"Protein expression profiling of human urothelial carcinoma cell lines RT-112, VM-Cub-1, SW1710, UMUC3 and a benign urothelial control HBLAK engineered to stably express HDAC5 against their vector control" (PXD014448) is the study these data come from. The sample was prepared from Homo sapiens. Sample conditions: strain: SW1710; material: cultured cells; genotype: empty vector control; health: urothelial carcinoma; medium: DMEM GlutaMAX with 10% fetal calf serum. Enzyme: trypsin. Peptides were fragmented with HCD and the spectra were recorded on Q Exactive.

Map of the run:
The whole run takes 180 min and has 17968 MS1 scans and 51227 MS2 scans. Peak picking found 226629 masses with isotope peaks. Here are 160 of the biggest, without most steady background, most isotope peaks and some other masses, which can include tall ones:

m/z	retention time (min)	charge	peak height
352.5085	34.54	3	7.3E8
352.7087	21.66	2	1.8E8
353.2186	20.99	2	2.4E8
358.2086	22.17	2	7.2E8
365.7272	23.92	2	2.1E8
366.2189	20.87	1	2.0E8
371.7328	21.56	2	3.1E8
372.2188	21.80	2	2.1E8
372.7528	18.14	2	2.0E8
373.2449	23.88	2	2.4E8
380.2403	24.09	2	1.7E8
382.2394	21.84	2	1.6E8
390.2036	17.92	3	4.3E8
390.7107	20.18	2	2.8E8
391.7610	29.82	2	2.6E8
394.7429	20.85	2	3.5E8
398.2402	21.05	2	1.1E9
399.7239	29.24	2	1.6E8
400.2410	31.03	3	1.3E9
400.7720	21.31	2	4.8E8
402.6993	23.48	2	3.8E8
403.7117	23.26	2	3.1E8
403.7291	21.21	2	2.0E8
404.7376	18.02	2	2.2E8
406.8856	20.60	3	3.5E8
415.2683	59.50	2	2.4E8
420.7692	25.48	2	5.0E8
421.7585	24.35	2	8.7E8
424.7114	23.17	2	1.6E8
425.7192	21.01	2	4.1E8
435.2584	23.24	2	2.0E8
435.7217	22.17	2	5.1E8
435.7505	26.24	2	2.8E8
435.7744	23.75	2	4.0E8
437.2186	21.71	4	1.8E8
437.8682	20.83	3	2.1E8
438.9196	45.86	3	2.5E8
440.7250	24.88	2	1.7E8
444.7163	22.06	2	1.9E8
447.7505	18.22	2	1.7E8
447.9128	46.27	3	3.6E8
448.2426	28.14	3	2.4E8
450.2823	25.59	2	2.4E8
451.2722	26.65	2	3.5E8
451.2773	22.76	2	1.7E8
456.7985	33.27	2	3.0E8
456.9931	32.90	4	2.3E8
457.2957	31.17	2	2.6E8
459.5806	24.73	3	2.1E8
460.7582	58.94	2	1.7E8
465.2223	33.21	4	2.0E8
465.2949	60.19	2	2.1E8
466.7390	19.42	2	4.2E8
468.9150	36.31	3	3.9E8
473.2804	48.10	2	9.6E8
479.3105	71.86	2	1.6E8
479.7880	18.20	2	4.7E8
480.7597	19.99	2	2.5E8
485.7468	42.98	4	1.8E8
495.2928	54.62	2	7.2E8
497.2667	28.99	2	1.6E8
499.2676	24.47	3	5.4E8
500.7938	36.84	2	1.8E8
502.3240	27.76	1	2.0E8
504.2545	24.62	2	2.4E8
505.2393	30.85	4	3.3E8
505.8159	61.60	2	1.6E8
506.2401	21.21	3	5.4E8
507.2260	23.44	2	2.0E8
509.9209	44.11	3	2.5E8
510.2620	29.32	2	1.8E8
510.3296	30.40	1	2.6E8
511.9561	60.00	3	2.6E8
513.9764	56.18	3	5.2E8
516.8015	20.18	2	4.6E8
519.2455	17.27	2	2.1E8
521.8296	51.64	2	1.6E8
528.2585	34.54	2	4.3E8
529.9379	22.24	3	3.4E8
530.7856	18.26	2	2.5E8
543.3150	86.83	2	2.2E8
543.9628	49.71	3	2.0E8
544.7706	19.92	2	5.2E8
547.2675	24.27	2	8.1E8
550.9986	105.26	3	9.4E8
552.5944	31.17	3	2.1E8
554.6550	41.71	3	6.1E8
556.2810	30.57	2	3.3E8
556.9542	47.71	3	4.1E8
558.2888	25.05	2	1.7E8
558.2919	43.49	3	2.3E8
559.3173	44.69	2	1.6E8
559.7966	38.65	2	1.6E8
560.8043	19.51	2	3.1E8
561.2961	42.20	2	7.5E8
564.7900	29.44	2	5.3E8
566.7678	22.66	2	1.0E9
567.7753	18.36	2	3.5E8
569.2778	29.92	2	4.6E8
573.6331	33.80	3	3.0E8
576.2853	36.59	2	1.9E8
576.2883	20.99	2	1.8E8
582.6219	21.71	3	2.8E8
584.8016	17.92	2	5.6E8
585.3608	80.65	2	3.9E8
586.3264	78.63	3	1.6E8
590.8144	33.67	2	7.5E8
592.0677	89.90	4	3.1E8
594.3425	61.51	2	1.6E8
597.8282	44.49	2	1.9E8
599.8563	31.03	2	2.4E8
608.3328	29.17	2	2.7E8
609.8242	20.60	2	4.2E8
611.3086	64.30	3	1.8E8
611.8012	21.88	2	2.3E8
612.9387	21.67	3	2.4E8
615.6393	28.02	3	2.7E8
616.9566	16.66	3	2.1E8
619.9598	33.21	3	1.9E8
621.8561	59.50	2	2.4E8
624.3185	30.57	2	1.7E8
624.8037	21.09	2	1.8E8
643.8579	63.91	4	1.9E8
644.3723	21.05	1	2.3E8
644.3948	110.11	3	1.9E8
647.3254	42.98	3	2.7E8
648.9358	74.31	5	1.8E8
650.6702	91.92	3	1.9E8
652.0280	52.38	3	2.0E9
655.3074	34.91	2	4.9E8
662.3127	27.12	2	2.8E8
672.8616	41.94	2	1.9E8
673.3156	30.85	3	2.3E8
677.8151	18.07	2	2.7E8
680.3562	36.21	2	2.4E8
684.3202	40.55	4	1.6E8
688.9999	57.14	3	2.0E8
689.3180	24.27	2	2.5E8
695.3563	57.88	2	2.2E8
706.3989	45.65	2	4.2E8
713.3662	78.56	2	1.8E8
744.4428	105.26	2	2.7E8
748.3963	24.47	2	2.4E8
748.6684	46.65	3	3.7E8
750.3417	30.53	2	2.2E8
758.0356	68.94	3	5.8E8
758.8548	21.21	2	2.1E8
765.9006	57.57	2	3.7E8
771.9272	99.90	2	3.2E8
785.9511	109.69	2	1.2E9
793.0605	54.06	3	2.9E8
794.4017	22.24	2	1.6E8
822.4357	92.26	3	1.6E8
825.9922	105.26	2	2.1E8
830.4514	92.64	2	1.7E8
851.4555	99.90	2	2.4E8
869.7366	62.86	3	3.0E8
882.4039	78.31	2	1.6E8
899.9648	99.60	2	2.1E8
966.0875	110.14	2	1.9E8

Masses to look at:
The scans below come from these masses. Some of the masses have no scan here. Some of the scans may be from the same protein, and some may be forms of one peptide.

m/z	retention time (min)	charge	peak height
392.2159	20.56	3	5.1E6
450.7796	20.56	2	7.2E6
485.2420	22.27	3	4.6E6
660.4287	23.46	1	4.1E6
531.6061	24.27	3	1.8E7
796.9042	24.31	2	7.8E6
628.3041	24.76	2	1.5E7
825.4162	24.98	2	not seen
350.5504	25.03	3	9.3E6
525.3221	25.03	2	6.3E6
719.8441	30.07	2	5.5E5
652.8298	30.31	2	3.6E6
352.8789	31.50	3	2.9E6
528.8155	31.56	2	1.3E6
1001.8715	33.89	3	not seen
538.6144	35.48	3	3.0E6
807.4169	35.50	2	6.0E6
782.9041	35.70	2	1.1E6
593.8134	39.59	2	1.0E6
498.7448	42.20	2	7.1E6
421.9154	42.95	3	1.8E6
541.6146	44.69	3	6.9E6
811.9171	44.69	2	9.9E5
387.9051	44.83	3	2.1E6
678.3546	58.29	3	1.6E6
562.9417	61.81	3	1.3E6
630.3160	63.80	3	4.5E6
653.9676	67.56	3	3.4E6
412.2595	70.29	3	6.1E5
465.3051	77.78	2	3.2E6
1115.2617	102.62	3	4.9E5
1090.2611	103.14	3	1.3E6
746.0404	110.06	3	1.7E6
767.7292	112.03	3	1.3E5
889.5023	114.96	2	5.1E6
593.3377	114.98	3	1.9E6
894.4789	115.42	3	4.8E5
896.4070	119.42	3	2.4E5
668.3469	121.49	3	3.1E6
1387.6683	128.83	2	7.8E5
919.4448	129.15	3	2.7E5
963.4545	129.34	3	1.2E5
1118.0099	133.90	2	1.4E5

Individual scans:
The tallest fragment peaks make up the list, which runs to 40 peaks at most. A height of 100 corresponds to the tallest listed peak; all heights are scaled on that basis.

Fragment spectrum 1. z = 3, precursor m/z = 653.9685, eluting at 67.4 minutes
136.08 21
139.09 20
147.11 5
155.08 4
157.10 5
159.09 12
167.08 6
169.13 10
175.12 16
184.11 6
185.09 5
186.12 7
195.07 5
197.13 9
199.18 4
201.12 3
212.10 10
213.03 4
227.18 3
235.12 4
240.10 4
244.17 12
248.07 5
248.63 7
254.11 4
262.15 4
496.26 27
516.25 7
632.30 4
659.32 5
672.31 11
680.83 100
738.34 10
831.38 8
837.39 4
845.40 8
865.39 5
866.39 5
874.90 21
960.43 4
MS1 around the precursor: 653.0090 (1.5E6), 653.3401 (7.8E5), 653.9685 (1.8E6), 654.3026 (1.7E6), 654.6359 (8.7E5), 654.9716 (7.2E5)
Interpreted peaks:
| m/z | ion |
|---|---|
| 175.12 | y1 |
| 262.15 | y2 |
| 496.26 | y4 |
| 248.63 | y4^2+ |
| 659.32 | y5 |
| 845.40 | y6 |
| 960.43 | y7 |
| 632.30 | y9^2+ |
| 680.83 | y10^2+ |
| 738.34 | y11^2+ |
| 831.38 | y12^2+ |
| 874.90 | y13^2+ |
| 212.10 | b2 |
| 672.31 | y10-17^2+ |
| 866.39 | y13-17^2+ |
| 184.11 | a2 |
| 157.10 | internal PS-28 |
| 167.08 | internal PS-18 |
| 185.09 | internal PS |
| 235.12 | internal PH |
| 516.25 | internal DPFR |
| 865.39 | internal PFRDWY |
| 136.08 | imm. Y |
| 159.09 | imm. W |
ID: [+57.0215]-GPSWDPFRDWYPHSR
Confidence: moderate
From: Heat shock protein beta-1 (HSPB1, P04792), if the peptide is right

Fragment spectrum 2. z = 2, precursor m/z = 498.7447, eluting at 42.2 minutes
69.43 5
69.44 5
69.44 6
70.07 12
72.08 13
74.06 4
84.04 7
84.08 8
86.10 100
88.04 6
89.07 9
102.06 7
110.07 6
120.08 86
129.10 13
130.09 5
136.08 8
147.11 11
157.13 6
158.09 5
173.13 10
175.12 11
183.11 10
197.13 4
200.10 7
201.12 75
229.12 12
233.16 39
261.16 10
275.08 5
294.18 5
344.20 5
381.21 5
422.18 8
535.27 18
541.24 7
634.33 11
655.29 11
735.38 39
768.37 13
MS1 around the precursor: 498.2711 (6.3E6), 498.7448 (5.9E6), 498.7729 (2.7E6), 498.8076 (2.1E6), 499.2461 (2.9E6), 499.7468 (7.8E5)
Interpreted peaks:
| m/z | ion |
|---|---|
| 147.11 | y1 |
| 294.18 | y2 |
| 381.21 | y3 |
| 541.24 | y4 |
| 655.29 | y5 |
| 768.37 | y6 |
| 229.12 | b2 |
| 129.10 | y1-18 |
| 130.09 | y1-17 |
| 88.04 | a1 |
| 201.12 | a2 |
| 275.08 | internal NC[+57.0215] |
| 84.08 | imm. K-17 |
| 86.10 | imm. L/I |
| 120.08 | imm. F |
ID: DLLNC[+57.0215]SFK
Confidence: very high
From: Nicotinamide phosphoribosyltransferase (NAMPT, P43490)

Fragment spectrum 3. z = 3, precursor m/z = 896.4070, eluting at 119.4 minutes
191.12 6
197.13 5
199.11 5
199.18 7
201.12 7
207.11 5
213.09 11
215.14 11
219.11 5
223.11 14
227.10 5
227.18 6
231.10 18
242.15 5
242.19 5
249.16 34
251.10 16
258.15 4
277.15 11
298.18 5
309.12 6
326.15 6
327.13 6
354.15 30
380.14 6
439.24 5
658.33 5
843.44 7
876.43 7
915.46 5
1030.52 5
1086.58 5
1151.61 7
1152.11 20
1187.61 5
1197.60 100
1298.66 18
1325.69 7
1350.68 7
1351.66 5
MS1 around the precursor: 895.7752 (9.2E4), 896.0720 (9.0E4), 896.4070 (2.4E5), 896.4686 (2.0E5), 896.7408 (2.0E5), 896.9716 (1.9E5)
Interpreted peaks:
| m/z | ion |
|---|---|
| 219.11 | b2 |
| 876.43 | b8 |
| 231.10 | y2-18 |
| 191.12 | a2 |
ID: AFPVTSC[+57.0215]LIC[+57.0215]VVDTC[+57.0215]GANEETLET picked at isotope +1
Confidence: low
From: Kelch-like protein 7 (KLHL7, Q8IXQ5), if the peptide is right

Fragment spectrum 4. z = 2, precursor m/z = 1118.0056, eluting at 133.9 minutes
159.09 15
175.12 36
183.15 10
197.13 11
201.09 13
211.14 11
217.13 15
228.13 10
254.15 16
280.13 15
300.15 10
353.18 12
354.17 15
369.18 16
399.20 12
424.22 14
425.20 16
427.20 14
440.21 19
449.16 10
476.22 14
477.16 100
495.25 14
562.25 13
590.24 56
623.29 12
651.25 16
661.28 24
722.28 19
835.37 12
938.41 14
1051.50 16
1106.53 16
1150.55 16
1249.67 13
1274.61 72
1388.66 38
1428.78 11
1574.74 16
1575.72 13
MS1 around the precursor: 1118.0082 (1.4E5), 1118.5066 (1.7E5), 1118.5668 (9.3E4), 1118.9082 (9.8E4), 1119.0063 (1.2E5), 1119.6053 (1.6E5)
Interpreted peaks:
| m/z | ion |
|---|---|
| 175.12 | y1 |
| 651.25 | y6 |
| 722.28 | y7 |
| 835.37 | y8 |
| 1106.53 | y11 |
| 1274.61 | y13 |
| 1388.66 | y14 |
| 1574.74 | y15 |
| 477.16 | b3 |
| 590.24 | b4 |
| 661.28 | b5 |
| 449.16 | a3 |
| 562.25 | a4 |
| 159.09 | imm. W |
ID: C[+39.9949]WFLAWNPAGTLLASC[+57.0215]GGDR
Confidence: moderate
From: Probable cytosolic iron-sulfur protein assembly protein CIAO1 (CIAO1, O76071), if the peptide is right

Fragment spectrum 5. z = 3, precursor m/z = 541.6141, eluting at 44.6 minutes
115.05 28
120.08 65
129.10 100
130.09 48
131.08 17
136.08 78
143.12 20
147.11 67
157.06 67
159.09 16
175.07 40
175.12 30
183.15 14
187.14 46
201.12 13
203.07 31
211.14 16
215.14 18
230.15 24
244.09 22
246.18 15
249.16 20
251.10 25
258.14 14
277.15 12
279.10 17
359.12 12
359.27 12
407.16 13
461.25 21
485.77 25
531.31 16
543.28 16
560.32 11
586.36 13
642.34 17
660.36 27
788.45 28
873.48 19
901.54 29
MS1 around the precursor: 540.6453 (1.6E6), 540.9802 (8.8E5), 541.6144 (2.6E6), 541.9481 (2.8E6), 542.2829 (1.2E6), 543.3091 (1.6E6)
Interpreted peaks:
| m/z | ion |
|---|---|
| 147.11 | y1 |
| 246.18 | y2 |
| 359.27 | y3 |
| 531.31 | y5 |
| 660.36 | y6 |
| 788.45 | y7 |
| 901.54 | y8 |
| 203.07 | b2 |
| 129.10 | y1-18 |
| 130.09 | y1-17 |
| 642.34 | y6-18 |
| 175.07 | a2 |
| 359.12 | internal DQD |
| 407.16 | internal QDY |
| 136.08 | imm. Y |
ID: SDQDYILKEGDLVK
Confidence: very high
From: Proliferation-associated protein 2G4 (PA2G4, Q9UQ80)

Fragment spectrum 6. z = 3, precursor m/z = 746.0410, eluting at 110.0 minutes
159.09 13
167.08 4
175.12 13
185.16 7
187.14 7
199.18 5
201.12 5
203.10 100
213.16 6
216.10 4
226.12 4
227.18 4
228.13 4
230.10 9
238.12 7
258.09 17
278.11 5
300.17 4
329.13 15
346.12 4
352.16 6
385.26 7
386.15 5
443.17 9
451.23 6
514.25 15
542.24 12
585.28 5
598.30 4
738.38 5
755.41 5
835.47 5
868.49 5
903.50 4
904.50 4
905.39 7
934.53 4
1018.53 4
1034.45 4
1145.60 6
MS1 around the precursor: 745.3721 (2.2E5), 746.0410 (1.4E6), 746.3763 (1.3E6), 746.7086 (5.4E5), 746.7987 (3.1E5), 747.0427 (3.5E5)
Interpreted peaks:
| m/z | ion |
|---|---|
| 203.10 | y2 |
| 213.16 | b2 |
| 755.41 | b8 |
| 868.49 | b9 |
| 1145.60 | b11 |
| 738.38 | b8-17 |
| 185.16 | a2 |
| 329.13 | internal APC[+57.0215] |
| 346.12 | internal C[+57.0215]AGG |
| 386.15 | internal PC[+57.0215]AG |
| 443.17 | internal PC[+57.0215]AGG |
| 542.24 | internal PC[+57.0215]AGGV |
ID: IVGNSGLNIYNLYAPC[+57.0215]AGGVPS
Confidence: low
From: Lysosomal protective protein (CTSA, P10619), if the peptide is right

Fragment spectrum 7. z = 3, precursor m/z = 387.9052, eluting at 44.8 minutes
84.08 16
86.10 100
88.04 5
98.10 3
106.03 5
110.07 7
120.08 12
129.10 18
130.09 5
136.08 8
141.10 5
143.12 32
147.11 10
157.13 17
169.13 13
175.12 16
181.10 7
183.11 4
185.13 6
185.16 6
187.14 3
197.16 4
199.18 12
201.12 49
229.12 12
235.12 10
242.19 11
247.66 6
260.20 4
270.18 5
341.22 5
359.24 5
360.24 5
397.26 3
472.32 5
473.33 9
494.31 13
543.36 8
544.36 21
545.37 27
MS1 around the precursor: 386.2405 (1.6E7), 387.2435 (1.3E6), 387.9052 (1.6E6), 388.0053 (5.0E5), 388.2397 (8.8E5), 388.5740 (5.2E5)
Interpreted peaks:
| m/z | ion |
|---|---|
| 147.11 | y1 |
| 260.20 | y2 |
| 397.26 | y3 |
| 494.31 | y4 |
| 247.66 | y4^2+ |
| 270.18 | b2 |
| 341.22 | b3 |
| 129.10 | y1-18 |
| 130.09 | y1-17 |
| 143.12 | a1 |
| 242.19 | a2 |
| 84.08 | imm. K-17 |
| 86.10 | imm. L/I |
| 88.04 | imm. D |
| 110.07 | imm. H |
ID: [+57.0215]-LVAIVDPHIK
Confidence: moderate
From: Neutral alpha-glucosidase AB (GANAB, Q14697), if the peptide is right

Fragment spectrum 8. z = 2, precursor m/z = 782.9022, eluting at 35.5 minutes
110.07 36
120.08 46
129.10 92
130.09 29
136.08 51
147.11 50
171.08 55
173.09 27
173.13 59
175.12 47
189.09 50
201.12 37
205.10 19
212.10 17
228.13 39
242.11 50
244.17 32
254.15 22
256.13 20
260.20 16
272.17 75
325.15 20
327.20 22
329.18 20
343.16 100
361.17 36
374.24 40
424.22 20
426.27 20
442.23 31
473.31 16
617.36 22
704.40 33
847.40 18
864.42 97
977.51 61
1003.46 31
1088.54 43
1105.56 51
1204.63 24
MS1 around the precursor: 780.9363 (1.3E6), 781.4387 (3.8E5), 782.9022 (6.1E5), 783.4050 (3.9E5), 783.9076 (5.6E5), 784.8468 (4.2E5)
Interpreted peaks:
| m/z | ion |
|---|---|
| 147.11 | y1 |
| 260.20 | y2 |
| 374.24 | y3 |
| 473.31 | y4 |
| 617.36 | y6 |
| 704.40 | y7 |
| 864.42 | y8 |
| 977.51 | y9 |
| 1105.56 | y10 |
| 1204.63 | y11 |
| 189.09 | b2 |
| 361.17 | b4 |
| 129.10 | y1-18 |
| 130.09 | y1-17 |
| 847.40 | y8-17 |
| 1088.54 | y10-17 |
| 171.08 | b2-18 |
| 242.11 | b3-18 |
| 343.16 | b4-18 |
| 442.23 | b5-18 |
| 173.09 | internal TA |
| 173.13 | internal TV-28 |
| 201.12 | internal TV |
| 228.13 | internal VQ |
| 327.20 | internal VNL |
| 329.18 | internal TVQ |
ID: STATVQIC[+57.0215]SGSVNLK
Confidence: very high
From: Protein odr-4 homolog (ODR4, Q5SWX8)

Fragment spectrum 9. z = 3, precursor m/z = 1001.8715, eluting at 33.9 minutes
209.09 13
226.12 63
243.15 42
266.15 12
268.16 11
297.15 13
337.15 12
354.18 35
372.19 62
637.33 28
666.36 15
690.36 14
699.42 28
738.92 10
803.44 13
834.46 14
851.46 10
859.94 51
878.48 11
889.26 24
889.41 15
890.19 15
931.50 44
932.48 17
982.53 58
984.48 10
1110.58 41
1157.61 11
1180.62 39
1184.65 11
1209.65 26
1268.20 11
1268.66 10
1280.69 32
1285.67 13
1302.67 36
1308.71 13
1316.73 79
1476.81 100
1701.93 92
Interpreted peaks:
| m/z | ion |
|---|---|
| 699.42 | y6 |
| 982.53 | y9 |
| 1110.58 | y10 |
| 1209.65 | y11 |
| 1280.69 | y12 |
| 1476.81 | y14 |
| 738.92 | y14^2+ |
| 1701.93 | y16 |
| 851.46 | y16^2+ |
| 1268.20 | y24^2+ |
| 1316.73 | y25^2+ |
| 243.15 | b2 |
| 372.19 | b3 |
| 637.33 | b6 |
| 1302.67 | b12 |
| 226.12 | b2-17 |
| 354.18 | b3-18 |
| 1157.61 | b11-17 |
| 1285.67 | b12-17 |
| 266.15 | internal PPA |
| 268.16 | internal PVA |
| 297.15 | internal PAQ |
| 666.36 | internal PAQQLQ |
ID: NKEPPAPAQQLQPQPVAVQGPEPARVEK
Confidence: high
From: Putative divalent cation/proton antiporter TMEM165 (TMEM165, Q9HC07)

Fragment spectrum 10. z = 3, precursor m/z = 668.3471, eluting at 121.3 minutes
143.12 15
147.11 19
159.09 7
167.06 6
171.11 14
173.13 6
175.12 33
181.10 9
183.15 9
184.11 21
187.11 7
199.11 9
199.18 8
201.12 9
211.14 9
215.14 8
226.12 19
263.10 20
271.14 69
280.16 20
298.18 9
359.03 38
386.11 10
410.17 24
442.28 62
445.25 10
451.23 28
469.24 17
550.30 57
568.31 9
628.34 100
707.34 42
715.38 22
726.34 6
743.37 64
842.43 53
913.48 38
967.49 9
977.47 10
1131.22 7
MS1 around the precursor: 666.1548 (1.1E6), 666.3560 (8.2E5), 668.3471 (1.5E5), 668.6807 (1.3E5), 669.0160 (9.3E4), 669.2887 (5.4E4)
Interpreted peaks:
| m/z | ion |
|---|---|
| 175.12 | y1 |
| 442.28 | y4 |
| 628.34 | y6 |
| 743.37 | y7 |
| 842.43 | y8 |
| 913.48 | y9 |
| 271.14 | b2 |
| 469.24 | b4 |
| 568.31 | b5 |
| 715.38 | b6 |
| 977.47 | b8 |
| 726.34 | y7-17 |
| 451.23 | b4-18 |
| 550.30 | b5-18 |
| 143.12 | internal AV-28 |
| 171.11 | internal AV |
| 173.13 | internal TV-28 |
| 181.10 | internal PT-18 |
| 183.15 | internal PL-28 |
| 199.11 | internal PT |
| 201.12 | internal TV |
| 211.14 | internal PL |
| 263.10 | internal FD |
| 280.16 | internal PTV-18 |
| 298.18 | internal PTV |
| 410.17 | internal FFD |
| 445.25 | internal PTVF |
| 707.34 | internal PTVFFD |
ID: [+57.0215]-VNPTVFFDIAVDGEPLGR
Confidence: moderate
From: Peptidyl-prolyl cis-trans isomerase A (PPIA, P62937), if the peptide is right

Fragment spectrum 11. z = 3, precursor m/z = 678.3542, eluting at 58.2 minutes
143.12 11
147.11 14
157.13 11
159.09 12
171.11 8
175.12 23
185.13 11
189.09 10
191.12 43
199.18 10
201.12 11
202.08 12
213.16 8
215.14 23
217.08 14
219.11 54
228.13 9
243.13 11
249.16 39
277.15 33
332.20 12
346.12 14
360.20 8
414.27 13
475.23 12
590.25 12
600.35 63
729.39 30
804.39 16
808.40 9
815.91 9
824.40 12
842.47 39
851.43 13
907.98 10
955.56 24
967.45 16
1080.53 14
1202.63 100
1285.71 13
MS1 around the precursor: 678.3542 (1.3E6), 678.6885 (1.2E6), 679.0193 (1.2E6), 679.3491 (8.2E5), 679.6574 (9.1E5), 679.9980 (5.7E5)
Interpreted peaks:
| m/z | ion |
|---|---|
| 175.12 | y1 |
| 600.35 | y5 |
| 729.39 | y6 |
| 842.47 | y7 |
| 955.56 | y8 |
| 1285.71 | y11 |
| 815.91 | y14^2+ |
| 851.43 | y15^2+ |
| 907.98 | y16^2+ |
| 219.11 | b2 |
| 332.20 | b3 |
| 191.12 | a2 |
| 157.13 | internal AL-28 |
| 185.13 | internal AL |
| 215.14 | internal IE-28 |
| 243.13 | internal IE |
| 346.12 | internal AC[+57.0215]N |
ID: FALAC[+57.0215]NASDKIIEPIQSR
Confidence: very high
From: Replication factor C subunit 2 (RFC2, P35250)

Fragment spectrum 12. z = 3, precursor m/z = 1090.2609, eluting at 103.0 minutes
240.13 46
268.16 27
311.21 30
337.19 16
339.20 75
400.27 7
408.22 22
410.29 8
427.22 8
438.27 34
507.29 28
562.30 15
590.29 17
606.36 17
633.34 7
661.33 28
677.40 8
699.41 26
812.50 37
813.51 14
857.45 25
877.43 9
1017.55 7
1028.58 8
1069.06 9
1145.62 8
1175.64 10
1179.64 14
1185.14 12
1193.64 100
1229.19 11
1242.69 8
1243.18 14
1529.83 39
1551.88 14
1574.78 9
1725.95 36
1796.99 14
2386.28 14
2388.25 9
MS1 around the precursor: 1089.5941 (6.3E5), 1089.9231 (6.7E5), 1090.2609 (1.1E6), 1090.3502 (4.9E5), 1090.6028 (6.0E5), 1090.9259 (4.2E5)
Interpreted peaks: nothing assigned
ID: unassigned

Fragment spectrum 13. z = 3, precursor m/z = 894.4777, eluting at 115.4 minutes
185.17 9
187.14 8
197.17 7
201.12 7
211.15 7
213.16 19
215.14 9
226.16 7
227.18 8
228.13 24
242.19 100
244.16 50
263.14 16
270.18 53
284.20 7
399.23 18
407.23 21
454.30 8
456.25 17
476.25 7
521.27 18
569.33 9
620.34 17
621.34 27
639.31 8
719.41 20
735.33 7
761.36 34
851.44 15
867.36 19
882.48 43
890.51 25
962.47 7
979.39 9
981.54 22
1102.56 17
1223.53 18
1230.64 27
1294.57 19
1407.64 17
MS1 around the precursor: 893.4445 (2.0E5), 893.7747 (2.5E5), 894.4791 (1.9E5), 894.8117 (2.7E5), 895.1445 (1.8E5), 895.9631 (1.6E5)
Interpreted peaks:
| m/z | ion |
|---|---|
| 244.16 | y2 |
| 407.23 | y3 |
| 521.27 | y4 |
| 620.34 | y5 |
| 719.41 | y6 |
| 882.48 | y7 |
| 981.54 | y8 |
| 270.18 | b2 |
| 399.23 | b3 |
| 456.25 | b4 |
| 569.33 | b5 |
| 890.51 | b8 |
| 1230.64 | b12 |
| 226.16 | y2-18 |
| 242.19 | a2 |
| 185.17 | internal LV-28 |
| 213.16 | internal LV |
| 227.18 | internal IL |
| 228.13 | internal NL |
| 263.14 | internal VY |
| 284.20 | internal GIL |
| 476.25 | internal YVVN |
ID: [+57.0215]-LVEGILHAPDAGWGNLVYVVNYPK
Confidence: moderate
From: TAR DNA-binding protein 43 (TARDBP, Q13148), if the peptide is right

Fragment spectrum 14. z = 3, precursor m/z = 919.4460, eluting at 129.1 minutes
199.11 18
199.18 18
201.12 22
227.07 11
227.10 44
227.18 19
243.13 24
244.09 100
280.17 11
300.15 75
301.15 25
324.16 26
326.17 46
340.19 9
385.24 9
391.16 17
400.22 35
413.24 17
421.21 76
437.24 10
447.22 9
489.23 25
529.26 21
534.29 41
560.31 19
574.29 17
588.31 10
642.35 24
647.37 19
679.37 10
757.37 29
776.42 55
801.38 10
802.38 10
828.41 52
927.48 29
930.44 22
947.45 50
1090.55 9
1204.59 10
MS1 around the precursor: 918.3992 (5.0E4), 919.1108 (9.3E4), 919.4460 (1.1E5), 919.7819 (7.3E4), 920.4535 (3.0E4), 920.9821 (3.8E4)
Interpreted peaks:
| m/z | ion |
|---|---|
| 301.15 | y3 |
| 400.22 | y4 |
| 529.26 | y5 |
| 642.35 | y6 |
| 757.37 | y7 |
| 828.41 | y8 |
| 927.48 | y9 |
| 1090.55 | y10 |
| 1204.59 | y11 |
| 930.44 | y17-17^2+ |
| 227.07 | b2-18 |
| 300.15 | internal ADI |
| 326.17 | internal PEV |
| 391.16 | internal FEN |
| 489.23 | internal PEVY |
| 574.29 | internal PTVFE |
| 588.31 | internal PEVYV |
ID: DEFPEVYVPTVFENYVADIEVD[-18.0106]GK
Confidence: low
From: Rho-related GTP-binding protein RhoB (RHOB, P62745), if the peptide is right

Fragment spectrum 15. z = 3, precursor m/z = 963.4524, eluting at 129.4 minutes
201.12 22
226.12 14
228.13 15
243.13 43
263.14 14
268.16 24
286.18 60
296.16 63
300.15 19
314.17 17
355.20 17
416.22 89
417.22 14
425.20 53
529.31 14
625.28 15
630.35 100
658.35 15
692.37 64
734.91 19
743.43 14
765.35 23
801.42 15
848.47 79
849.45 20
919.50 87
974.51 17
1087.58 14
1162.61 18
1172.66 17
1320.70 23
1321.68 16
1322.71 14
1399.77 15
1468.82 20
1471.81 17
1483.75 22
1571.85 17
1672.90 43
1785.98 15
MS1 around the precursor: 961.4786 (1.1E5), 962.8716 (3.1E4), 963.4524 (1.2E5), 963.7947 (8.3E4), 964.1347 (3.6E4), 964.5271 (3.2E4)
Interpreted peaks:
| m/z | ion |
|---|---|
| 416.22 | y4 |
| 529.31 | y5 |
| 692.37 | y6 |
| 848.47 | y8 |
| 919.50 | y9 |
| 1162.61 | y12 |
| 1320.70 | y14 |
| 1483.75 | y15 |
| 314.17 | b3 |
| 1087.58 | y11-18 |
| 296.16 | b3-18 |
| 425.20 | b4-18 |
| 625.28 | b6-18 |
| 765.35 | b8-18 |
| 286.18 | a3 |
| 228.13 | internal VAG |
| 243.13 | internal LE |
| 263.14 | internal VY |
| 268.16 | internal LPG |
| 355.20 | internal LPGS |
ID: EALEAES[-18.0106]AWC[+57.0215]YLYGTGSVAGVYLPGSR
Confidence: very low
Alternatives: EALEAE[-18.0106]SAWC[+57.0215]YLYGTGSVAGVYLPGSR - very low
From: Plectin (PLEC, Q15149), if the peptide is right

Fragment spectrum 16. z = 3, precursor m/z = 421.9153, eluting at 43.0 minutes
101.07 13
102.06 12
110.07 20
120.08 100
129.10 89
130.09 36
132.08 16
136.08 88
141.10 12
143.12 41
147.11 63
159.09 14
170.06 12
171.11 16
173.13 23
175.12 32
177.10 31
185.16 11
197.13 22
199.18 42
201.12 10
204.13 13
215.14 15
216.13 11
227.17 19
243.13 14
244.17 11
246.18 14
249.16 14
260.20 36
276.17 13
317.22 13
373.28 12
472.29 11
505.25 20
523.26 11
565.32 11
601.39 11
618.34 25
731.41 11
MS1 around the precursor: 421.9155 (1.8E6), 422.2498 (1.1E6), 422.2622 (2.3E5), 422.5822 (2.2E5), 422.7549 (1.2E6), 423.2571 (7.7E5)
Interpreted peaks:
| m/z | ion |
|---|---|
| 147.11 | y1 |
| 260.20 | y2 |
| 373.28 | y3 |
| 216.13 | b2 |
| 129.10 | y1-18 |
| 130.09 | y1-17 |
| 731.41 | y6-18 |
| 249.16 | b5-18^2+ |
| 120.08 | imm. F |
ID: SKISVNDFIIK
Confidence: moderate
Alternatives: KSLAYVDNILK - very low
From: Dihydrolipoyllysine-residue acetyltransferase component of pyruvate dehydrogenase complex, mitochondrial (DLAT, P10515), if the peptide is right

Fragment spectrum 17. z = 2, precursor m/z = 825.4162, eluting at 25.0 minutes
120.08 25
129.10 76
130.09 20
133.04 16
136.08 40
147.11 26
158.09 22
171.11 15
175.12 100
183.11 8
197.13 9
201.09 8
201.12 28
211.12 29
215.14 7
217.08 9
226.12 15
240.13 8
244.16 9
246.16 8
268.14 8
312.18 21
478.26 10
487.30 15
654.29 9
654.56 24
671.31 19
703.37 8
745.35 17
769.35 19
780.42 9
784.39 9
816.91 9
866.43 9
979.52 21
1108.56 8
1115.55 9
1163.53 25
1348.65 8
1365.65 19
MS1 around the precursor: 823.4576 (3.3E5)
Interpreted peaks:
| m/z | ion |
|---|---|
| 175.12 | y1 |
| 246.16 | y2 |
| 487.30 | y4 |
| 703.37 | y6 |
| 866.43 | y7 |
| 979.52 | y8 |
| 1108.56 | y9 |
| 1365.65 | y11 |
| 671.31 | b5 |
| 784.39 | b6 |
| 1163.53 | b9 |
| 158.09 | y1-17 |
| 268.14 | b2-17 |
| 816.91 | parent-17^2+ |
| 217.08 | internal SE |
| 136.08 | imm. Y |
ID: [+57.0215]-ARQEELYSELQAR
Confidence: moderate
From: Plectin (PLEC, Q15149), if the peptide is right

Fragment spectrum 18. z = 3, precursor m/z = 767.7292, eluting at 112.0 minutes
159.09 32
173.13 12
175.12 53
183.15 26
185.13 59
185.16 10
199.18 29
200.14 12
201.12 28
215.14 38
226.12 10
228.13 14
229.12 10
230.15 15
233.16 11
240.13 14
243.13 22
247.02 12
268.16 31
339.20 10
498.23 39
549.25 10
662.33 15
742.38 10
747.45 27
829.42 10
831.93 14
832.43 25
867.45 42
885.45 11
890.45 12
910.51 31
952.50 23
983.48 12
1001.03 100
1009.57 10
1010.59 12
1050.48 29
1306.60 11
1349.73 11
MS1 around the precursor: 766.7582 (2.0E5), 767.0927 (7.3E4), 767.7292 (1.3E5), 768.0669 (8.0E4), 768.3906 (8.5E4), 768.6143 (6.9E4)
Interpreted peaks:
| m/z | ion |
|---|---|
| 549.25 | y5 |
| 662.33 | y6 |
| 890.45 | y8 |
| 1050.48 | y9 |
| 228.13 | b3 |
| 747.45 | b8 |
| 910.51 | b9 |
| 1009.57 | b10 |
| 201.12 | y2-17 |
| 200.14 | a3 |
ID: VGALHGVLYVLEC[+57.0215]DLLDDTAK
Confidence: high
From: Huntingtin (HTT, P42858)

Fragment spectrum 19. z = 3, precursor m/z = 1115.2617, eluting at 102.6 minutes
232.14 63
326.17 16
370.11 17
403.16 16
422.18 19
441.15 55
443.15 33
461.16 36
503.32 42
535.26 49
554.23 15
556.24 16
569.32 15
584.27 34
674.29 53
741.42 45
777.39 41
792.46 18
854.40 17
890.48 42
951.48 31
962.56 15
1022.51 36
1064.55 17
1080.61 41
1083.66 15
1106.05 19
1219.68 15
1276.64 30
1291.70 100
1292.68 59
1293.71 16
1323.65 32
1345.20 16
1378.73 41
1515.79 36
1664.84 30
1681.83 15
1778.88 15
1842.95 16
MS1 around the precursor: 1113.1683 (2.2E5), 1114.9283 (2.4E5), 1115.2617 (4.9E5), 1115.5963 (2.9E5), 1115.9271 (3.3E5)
Interpreted peaks:
| m/z | ion |
|---|---|
| 232.14 | y2 |
| 741.42 | y7 |
| 1080.61 | y10 |
| 1291.70 | y12 |
| 1378.73 | y13 |
| 1515.79 | y14 |
| 1276.64 | y23^2+ |
| 1345.20 | y24^2+ |
| 792.46 | b7 |
| 962.56 | b9 |
| 1219.68 | b11 |
| 326.17 | internal PN[+0.9840]L |
ID: VLLSLEHGLWAPN[+0.9840]LHFHSPNPEIPALLDGR
Confidence: moderate
Alternatives: VLLSLEHGLWAPNLHFHSPNPEIPALLDGR picked at isotope +1 - very low
From: Fatty acid synthase (FASN, P49327)

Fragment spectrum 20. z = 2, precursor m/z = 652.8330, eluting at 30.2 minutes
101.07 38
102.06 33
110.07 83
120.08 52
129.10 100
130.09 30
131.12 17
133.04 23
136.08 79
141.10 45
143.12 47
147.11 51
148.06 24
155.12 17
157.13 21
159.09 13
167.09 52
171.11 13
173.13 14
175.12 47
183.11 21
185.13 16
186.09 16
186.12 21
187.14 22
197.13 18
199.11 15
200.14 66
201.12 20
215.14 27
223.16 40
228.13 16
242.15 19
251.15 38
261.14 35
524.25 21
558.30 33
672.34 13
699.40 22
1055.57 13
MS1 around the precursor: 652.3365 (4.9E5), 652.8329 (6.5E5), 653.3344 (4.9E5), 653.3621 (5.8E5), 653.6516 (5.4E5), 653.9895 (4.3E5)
Interpreted peaks:
| m/z | ion |
|---|---|
| 148.06 | y1 |
| 261.14 | y2 |
| 186.12 | b1 |
| 699.40 | b6 |
| 101.07 | imm. Q |
| 102.06 | imm. E |
| 133.04 | imm. C(cam) |
ID: [+57.0215]-KITIADC[+57.0215]GQLE
Confidence: very low
From: Peptidyl-prolyl cis-trans isomerase A (PPIA, P62937), if the peptide is right

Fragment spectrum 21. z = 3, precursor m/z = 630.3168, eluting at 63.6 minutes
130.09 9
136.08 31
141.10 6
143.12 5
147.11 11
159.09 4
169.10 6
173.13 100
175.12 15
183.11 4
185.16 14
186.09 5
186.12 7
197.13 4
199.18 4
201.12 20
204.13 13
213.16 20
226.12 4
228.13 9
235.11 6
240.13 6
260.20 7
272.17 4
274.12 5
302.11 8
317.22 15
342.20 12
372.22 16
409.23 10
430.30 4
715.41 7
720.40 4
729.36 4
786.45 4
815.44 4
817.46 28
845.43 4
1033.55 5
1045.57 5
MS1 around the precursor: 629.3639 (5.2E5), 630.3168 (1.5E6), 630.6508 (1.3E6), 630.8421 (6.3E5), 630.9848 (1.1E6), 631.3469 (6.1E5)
Interpreted peaks:
| m/z | ion |
|---|---|
| 204.13 | y1 |
| 317.22 | y2 |
| 430.30 | y3 |
| 201.12 | b2 |
| 186.12 | y1-18 |
| 183.11 | b2-18 |
| 173.13 | a2 |
| 136.08 | imm. Y |
ID: SIYGEKFEDENFILK[+57.0215]
Confidence: very low
Alternatives: [+57.0215]-SIYGEKFEDENFILK - very low
From: Peptidyl-prolyl cis-trans isomerase A (PPIA, P62937), if the peptide is right

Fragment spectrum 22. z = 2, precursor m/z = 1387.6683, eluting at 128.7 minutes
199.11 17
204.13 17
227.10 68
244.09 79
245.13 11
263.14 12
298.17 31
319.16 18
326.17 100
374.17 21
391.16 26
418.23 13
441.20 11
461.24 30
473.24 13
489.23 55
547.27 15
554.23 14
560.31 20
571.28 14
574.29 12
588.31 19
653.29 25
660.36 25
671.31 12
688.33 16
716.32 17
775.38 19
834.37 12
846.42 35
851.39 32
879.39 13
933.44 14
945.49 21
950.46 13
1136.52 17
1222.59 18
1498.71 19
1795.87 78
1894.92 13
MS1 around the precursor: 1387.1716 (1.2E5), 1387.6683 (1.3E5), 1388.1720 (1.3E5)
Interpreted peaks:
| m/z | ion |
|---|---|
| 204.13 | y2 |
| 319.16 | y3 |
| 418.23 | y4 |
| 547.27 | y5 |
| 660.36 | y6 |
| 775.38 | y7 |
| 846.42 | y8 |
| 945.49 | y9 |
| 1222.59 | y11 |
| 1498.71 | y13 |
| 1795.87 | y16 |
| 1894.92 | y17 |
| 244.09 | b2 |
| 391.16 | b3 |
| 716.32 | b6 |
| 879.39 | b7 |
| 688.33 | a6 |
| 851.39 | a7 |
| 199.11 | internal PT |
| 227.10 | internal PE |
| 245.13 | internal FP |
| 263.14 | internal VY |
| 298.17 | internal VPT |
| 326.17 | internal PEV |
| 374.17 | internal FPE |
| 461.24 | internal YVPT |
| 473.24 | internal FPEV |
| 489.23 | internal PEVY |
| 554.23 | internal FENY |
| 574.29 | internal PTVFE |
| 588.31 | internal PEVYV |
ID: DQFPEVYVPTVFENYVADIEVDGK picked at isotope +1
Confidence: high
From: Transforming protein RhoA (RHOA, P61586)

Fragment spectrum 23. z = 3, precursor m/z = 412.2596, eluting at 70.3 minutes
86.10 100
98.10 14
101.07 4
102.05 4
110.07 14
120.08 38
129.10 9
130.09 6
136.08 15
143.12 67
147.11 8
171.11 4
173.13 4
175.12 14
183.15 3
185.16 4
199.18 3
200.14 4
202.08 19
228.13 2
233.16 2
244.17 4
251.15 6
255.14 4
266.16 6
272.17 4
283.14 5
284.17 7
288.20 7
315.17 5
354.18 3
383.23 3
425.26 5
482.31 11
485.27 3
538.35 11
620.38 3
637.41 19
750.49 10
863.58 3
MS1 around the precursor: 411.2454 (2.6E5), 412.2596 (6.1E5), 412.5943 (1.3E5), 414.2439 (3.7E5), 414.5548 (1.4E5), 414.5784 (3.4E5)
Interpreted peaks:
| m/z | ion |
|---|---|
| 175.12 | y1 |
| 288.20 | y2 |
| 425.26 | y3 |
| 538.35 | y4 |
| 637.41 | y5 |
| 750.49 | y6 |
| 863.58 | y7 |
| 171.11 | b1 |
| 485.27 | b4 |
| 620.38 | y5-17 |
| 354.18 | b3-18 |
| 143.12 | a1 |
| 200.14 | internal NL-28 |
| 202.08 | internal SN |
| 228.13 | internal NL |
| 251.15 | internal LH |
| 315.17 | internal SNL |
| 86.10 | imm. L/I |
| 110.07 | imm. H |
ID: [+57.0215]-ISNLIVLHLR
Confidence: high
From: DNA replication licensing factor MCM6 (MCM6, Q14566)

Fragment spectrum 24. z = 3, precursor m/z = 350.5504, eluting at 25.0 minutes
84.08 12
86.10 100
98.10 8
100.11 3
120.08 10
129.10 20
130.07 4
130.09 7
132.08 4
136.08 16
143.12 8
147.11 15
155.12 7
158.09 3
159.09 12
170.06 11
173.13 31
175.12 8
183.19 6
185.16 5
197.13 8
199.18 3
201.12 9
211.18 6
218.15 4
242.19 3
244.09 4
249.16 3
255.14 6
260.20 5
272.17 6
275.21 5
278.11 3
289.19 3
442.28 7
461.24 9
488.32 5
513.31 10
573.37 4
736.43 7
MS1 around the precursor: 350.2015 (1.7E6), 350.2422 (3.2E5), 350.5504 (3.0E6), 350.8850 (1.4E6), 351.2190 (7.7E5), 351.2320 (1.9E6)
Interpreted peaks:
| m/z | ion |
|---|---|
| 147.11 | y1 |
| 275.21 | y2 |
| 573.37 | y5 |
| 736.43 | y6 |
| 201.12 | b2 |
| 129.10 | y1-18 |
| 130.09 | y1-17 |
| 173.13 | a2 |
| 242.19 | internal LK |
| 278.11 | internal YN |
| 84.08 | imm. K-17 |
| 86.10 | imm. L/I |
| 136.08 | imm. Y |
ID: LSIYNALKK
Confidence: very high
From: Plectin (PLEC, Q15149)

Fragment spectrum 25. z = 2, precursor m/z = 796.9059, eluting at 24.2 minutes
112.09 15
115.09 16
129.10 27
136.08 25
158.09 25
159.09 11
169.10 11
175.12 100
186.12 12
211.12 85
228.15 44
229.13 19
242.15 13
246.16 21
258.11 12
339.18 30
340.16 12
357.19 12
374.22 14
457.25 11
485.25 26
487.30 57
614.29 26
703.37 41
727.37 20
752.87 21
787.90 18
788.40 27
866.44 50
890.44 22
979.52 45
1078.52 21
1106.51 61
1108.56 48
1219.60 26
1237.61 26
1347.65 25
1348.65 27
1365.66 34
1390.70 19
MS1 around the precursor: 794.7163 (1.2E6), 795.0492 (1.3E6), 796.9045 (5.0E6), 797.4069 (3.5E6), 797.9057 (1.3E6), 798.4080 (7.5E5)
Interpreted peaks:
| m/z | ion |
|---|---|
| 175.12 | y1 |
| 246.16 | y2 |
| 374.22 | y3 |
| 487.30 | y4 |
| 703.37 | y6 |
| 866.44 | y7 |
| 979.52 | y8 |
| 1108.56 | y9 |
| 1237.61 | y10 |
| 1365.66 | y11 |
| 228.15 | b2 |
| 485.25 | b4 |
| 614.29 | b5 |
| 727.37 | b6 |
| 890.44 | b7 |
| 1106.51 | b9 |
| 1219.60 | b10 |
| 1347.65 | b11 |
| 158.09 | y1-17 |
| 229.13 | y2-17 |
| 357.19 | y3-17 |
| 1348.65 | y11-17 |
| 752.87 | y12-17^2+ |
| 211.12 | b2-17 |
| 339.18 | b3-17 |
| 457.25 | a4 |
| 1078.52 | a9 |
| 787.90 | parent-18^2+ |
| 788.40 | parent-17^2+ |
| 242.15 | internal LQ |
| 258.11 | internal QE |
| 112.09 | imm. R-17 |
| 136.08 | imm. Y |
ID: ARQEELYSELQAR
Confidence: very high
From: Plectin (PLEC, Q15149)

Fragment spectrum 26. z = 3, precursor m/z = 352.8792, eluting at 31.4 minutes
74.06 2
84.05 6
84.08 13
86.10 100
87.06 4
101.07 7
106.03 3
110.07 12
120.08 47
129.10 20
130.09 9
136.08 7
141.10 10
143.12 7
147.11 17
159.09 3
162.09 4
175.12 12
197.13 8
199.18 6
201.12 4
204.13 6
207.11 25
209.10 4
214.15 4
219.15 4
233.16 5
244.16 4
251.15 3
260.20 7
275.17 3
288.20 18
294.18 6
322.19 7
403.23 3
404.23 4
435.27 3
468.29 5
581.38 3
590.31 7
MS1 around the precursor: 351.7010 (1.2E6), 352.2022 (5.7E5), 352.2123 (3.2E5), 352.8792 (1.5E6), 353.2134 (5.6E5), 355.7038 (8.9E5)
Interpreted peaks:
| m/z | ion |
|---|---|
| 147.11 | y1 |
| 74.06 | y1^2+ |
| 260.20 | y2 |
| 468.29 | y4 |
| 581.38 | y5 |
| 129.10 | y1-18 |
| 130.09 | y1-17 |
| 207.11 | a2 |
| 209.10 | internal AH |
| 251.15 | internal HL |
| 322.19 | internal IAH |
| 435.27 | internal IIAH |
| 84.05 | imm. Q-17 |
| 84.08 | imm. K-17 |
| 86.10 | imm. L/I |
| 101.07 | imm. Q |
| 110.07 | imm. H |
| 120.08 | imm. F |
ID: SFQIIAHLK
Confidence: very high
From: Inhibitor of nuclear factor kappa-B kinase-interacting protein (IKBIP, Q70UQ0)

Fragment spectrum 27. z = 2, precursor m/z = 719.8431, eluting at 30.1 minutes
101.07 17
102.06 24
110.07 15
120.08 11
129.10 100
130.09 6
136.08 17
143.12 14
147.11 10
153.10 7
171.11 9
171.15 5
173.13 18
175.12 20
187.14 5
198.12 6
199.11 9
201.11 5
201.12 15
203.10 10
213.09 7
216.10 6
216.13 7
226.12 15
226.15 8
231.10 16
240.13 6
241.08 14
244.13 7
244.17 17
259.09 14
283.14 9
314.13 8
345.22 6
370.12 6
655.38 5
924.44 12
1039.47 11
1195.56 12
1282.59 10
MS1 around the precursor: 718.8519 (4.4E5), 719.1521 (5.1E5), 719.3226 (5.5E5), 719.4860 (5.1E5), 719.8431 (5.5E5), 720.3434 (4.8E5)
Interpreted peaks:
| m/z | ion |
|---|---|
| 175.12 | y1 |
| 345.22 | y3 |
| 924.44 | y8 |
| 1039.47 | y9 |
| 1195.56 | y11 |
| 1282.59 | y12 |
| 244.13 | b2 |
| 226.12 | b2-18 |
| 283.14 | b3-18 |
| 129.10 | a1 |
| 216.13 | a2 |
| 143.12 | internal GI-28 |
| 171.11 | internal GI |
| 203.10 | internal ET-28 |
| 213.09 | internal ET-18 |
| 231.10 | internal ET |
| 102.06 | imm. E |
| 136.08 | imm. Y |
ID: [+57.0215]-VSGVDGYETEGIR
Confidence: high
From: DNA replication licensing factor MCM6 (MCM6, Q14566)

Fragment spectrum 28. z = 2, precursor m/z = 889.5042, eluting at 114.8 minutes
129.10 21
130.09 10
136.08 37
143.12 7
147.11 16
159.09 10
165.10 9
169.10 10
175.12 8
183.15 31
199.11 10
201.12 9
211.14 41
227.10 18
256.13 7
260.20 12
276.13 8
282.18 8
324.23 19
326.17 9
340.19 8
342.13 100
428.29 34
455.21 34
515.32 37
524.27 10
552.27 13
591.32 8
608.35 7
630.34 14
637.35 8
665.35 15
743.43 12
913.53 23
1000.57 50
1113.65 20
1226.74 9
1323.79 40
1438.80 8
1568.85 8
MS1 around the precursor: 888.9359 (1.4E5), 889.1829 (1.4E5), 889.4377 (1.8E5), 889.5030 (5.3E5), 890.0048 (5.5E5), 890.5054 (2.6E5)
Interpreted peaks:
| m/z | ion |
|---|---|
| 147.11 | y1 |
| 260.20 | y2 |
| 428.29 | y4 |
| 515.32 | y5 |
| 630.34 | y6 |
| 743.43 | y7 |
| 913.53 | y9 |
| 1000.57 | y10 |
| 1113.65 | y11 |
| 1226.74 | y12 |
| 1323.79 | y13 |
| 1438.80 | y14 |
| 211.14 | b2 |
| 340.19 | b3 |
| 455.21 | b4 |
| 552.27 | b5 |
| 665.35 | b6 |
| 129.10 | y1-18 |
| 130.09 | y1-17 |
| 183.15 | a2 |
| 524.27 | a5 |
| 169.10 | internal PA |
| 199.11 | internal PE-28 |
| 201.12 | internal LS |
| 227.10 | internal PE |
| 256.13 | internal SPA |
| 282.18 | internal PAL |
| 324.23 | internal PLL |
| 326.17 | internal DPL |
| 342.13 | internal PED |
ID: LPEDPLLSGLLDSPALK
Confidence: very high
From: Fatty acid synthase (FASN, P49327)

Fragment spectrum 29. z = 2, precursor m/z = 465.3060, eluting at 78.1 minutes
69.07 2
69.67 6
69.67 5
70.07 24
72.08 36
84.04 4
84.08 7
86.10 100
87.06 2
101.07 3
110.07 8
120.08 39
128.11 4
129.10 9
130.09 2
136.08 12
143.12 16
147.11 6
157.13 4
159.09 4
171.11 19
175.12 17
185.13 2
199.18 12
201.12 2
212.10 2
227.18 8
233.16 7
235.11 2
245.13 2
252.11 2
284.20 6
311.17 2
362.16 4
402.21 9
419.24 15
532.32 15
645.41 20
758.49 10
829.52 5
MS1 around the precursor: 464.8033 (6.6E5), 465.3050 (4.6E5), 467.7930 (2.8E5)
Interpreted peaks:
| m/z | ion |
|---|---|
| 175.12 | y1 |
| 419.24 | y3 |
| 532.32 | y4 |
| 645.41 | y5 |
| 758.49 | y6 |
| 829.52 | y7 |
| 171.11 | b2 |
| 284.20 | b3 |
| 402.21 | y3-17 |
| 143.12 | a2 |
| 157.13 | internal AI-28 |
| 185.13 | internal AI |
| 199.18 | internal II-28 |
| 227.18 | internal II |
| 245.13 | internal PF |
| 70.07 | imm. P |
| 72.08 | imm. V |
| 86.10 | imm. L/I |
| 120.08 | imm. F |
ID: VAIIIPFR picked at isotope +1
Confidence: high
Alternatives: KRLLFPR - very low
From: Beta-1,4-galactosyltransferase 1 (B4GALT1, P15291) (or a close relative)

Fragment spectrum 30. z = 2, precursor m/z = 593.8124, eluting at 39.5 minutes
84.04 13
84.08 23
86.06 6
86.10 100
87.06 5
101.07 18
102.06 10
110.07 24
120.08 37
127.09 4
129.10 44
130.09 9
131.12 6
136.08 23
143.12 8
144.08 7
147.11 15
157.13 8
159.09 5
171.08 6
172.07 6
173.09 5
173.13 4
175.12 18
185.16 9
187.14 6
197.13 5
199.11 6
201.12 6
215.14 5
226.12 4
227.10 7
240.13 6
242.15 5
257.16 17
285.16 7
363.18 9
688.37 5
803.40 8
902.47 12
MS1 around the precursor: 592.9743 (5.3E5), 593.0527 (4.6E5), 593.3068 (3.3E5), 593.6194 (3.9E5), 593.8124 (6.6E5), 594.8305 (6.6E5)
Interpreted peaks:
| m/z | ion |
|---|---|
| 175.12 | y1 |
| 688.37 | y6 |
| 803.40 | y7 |
| 902.47 | y8 |
| 172.07 | b1 |
| 285.16 | b2 |
| 144.08 | a1 |
| 257.16 | a2 |
| 84.04 | imm. Q-17 |
| 86.10 | imm. L/I |
| 87.06 | imm. N |
| 101.07 | imm. Q |
ID: [+57.0215]-NLVDNITGQR
Confidence: moderate
From: Plectin (PLEC, Q15149), if the peptide is right

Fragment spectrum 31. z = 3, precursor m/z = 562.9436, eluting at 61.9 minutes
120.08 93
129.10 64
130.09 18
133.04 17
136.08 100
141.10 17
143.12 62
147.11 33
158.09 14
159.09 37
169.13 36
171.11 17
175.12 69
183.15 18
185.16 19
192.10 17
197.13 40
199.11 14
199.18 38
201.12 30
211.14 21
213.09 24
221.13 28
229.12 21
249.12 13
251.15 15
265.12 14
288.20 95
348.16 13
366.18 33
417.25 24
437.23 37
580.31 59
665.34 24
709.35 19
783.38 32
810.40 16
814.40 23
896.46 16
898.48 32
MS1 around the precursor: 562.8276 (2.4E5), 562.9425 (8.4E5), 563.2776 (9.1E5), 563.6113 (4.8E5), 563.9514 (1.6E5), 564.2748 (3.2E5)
Interpreted peaks:
| m/z | ion |
|---|---|
| 175.12 | y1 |
| 288.20 | y2 |
| 417.25 | y3 |
| 580.31 | y4 |
| 709.35 | y5 |
| 810.40 | y6 |
| 437.23 | b3 |
| 665.34 | b5 |
| 158.09 | y1-17 |
| 366.18 | internal HLD |
| 136.08 | imm. Y |
| 159.09 | imm. W |
ID: LWHLDPDTEYEIR
Confidence: very high
From: Receptor-type tyrosine-protein phosphatase kappa (PTPRK, Q15262)

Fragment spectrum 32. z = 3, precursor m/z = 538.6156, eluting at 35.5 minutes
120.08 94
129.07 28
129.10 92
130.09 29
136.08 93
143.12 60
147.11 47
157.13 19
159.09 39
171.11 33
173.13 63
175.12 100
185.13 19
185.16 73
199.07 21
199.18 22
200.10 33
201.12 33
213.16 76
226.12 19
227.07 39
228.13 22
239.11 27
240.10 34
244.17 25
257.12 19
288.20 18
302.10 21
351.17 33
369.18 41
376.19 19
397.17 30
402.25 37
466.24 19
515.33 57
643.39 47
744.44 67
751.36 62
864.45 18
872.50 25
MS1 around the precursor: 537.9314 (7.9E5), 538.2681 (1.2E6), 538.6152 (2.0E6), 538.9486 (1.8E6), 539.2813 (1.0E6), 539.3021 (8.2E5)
Interpreted peaks:
| m/z | ion |
|---|---|
| 175.12 | y1 |
| 288.20 | y2 |
| 402.25 | y3 |
| 515.33 | y4 |
| 643.39 | y5 |
| 744.44 | y6 |
| 872.50 | y7 |
| 302.10 | b3 |
| 227.07 | b2-18 |
| 397.17 | b4-18 |
ID: EDGLAQQQTQLNLR
Confidence: very high
From: Fatty acid synthase (FASN, P49327)

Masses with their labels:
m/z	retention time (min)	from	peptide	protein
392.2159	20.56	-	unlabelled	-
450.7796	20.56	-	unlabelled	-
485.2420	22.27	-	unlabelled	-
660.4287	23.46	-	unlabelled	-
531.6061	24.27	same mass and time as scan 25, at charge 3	ARQEELYSELQAR	PLEC
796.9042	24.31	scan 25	ARQEELYSELQAR	PLEC
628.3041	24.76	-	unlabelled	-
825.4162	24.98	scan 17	[+57.0215]-ARQEELYSELQAR (uncertain)	PLEC, if the peptide is right
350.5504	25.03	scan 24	LSIYNALKK	PLEC
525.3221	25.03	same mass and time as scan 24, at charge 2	LSIYNALKK	PLEC
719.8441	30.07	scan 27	[+57.0215]-VSGVDGYETEGIR	MCM6
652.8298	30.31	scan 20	[+57.0215]-KITIADC[+57.0215]GQLE (only a guess)	PPIA, if the peptide is right
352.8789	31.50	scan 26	SFQIIAHLK	IKBIP
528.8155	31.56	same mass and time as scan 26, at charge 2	SFQIIAHLK	IKBIP
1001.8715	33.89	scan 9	NKEPPAPAQQLQPQPVAVQGPEPARVEK	TMEM165
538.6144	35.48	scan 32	EDGLAQQQTQLNLR	FASN
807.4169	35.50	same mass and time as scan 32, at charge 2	EDGLAQQQTQLNLR	FASN
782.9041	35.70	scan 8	STATVQIC[+57.0215]SGSVNLK	ODR4
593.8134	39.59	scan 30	[+57.0215]-NLVDNITGQR (uncertain)	PLEC, if the peptide is right
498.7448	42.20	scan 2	DLLNC[+57.0215]SFK	NAMPT
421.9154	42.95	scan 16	SKISVNDFIIK (uncertain)	DLAT, if the peptide is right
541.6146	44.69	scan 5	SDQDYILKEGDLVK	PA2G4
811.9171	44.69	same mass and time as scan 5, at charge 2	SDQDYILKEGDLVK	PA2G4
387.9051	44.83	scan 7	[+57.0215]-LVAIVDPHIK (uncertain)	GANAB, if the peptide is right
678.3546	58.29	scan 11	FALAC[+57.0215]NASDKIIEPIQSR	RFC2
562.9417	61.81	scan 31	LWHLDPDTEYEIR	PTPRK
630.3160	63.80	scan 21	SIYGEKFEDENFILK[+57.0215] (only a guess)	PPIA, if the peptide is right
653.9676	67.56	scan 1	[+57.0215]-GPSWDPFRDWYPHSR (uncertain)	HSPB1, if the peptide is right
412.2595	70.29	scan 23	[+57.0215]-ISNLIVLHLR	MCM6
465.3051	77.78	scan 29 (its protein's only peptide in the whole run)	VAIIIPFR picked at isotope +1	B4GALT1 (or a close relative) (rests on one peptide)
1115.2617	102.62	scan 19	VLLSLEHGLWAPN[+0.9840]LHFHSPNPEIPALLDGR (uncertain)	FASN
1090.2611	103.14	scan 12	unlabelled	-
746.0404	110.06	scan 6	IVGNSGLNIYNLYAPC[+57.0215]AGGVPS (uncertain)	CTSA, if the peptide is right
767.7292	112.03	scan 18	VGALHGVLYVLEC[+57.0215]DLLDDTAK	HTT
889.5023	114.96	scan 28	LPEDPLLSGLLDSPALK	FASN
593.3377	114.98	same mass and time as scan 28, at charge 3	LPEDPLLSGLLDSPALK	FASN
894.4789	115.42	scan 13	[+57.0215]-LVEGILHAPDAGWGNLVYVVNYPK (uncertain)	TARDBP, if the peptide is right
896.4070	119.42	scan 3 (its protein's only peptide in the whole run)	AFPVTSC[+57.0215]LIC[+57.0215]VVDTC[+57.0215]GANEETLET picked at isotope +1 (uncertain)	KLHL7, if the peptide is right (rests on one peptide)
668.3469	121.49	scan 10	[+57.0215]-VNPTVFFDIAVDGEPLGR (uncertain)	PPIA, if the peptide is right
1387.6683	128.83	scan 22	DQFPEVYVPTVFENYVADIEVDGK picked at isotope +1	RHOA
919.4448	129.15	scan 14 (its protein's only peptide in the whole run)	DEFPEVYVPTVFENYVADIEVD[-18.0106]GK (only a guess)	RHOB, if the peptide is right (rests on one peptide)
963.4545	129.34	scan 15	EALEAES[-18.0106]AWC[+57.0215]YLYGTGSVAGVYLPGSR (only a guess)	PLEC, if the peptide is right
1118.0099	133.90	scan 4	C[+39.9949]WFLAWNPAGTLLASC[+57.0215]GGDR (uncertain)	CIAO1, if the peptide is right

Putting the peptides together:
- Scans 19, 28 and 32: 3 peptides of Fatty acid synthase (FASN, P49327). These scans cover residues 344-373, 1209-1225 and 2207-2220 of its 2511 residues.
- Scans 23 and 27: 2 peptides of DNA replication licensing factor MCM6 (MCM6, Q14566). These scans cover residues 270-282 and 723-732 of its 821 residues.
- Scans 24 and 25: 2 peptides of Plectin (PLEC, Q15149). These scans cover residues 3175-3183 and 3356-3368 of its 4684 residues. Scans 15, 17 and 30 may belong here too.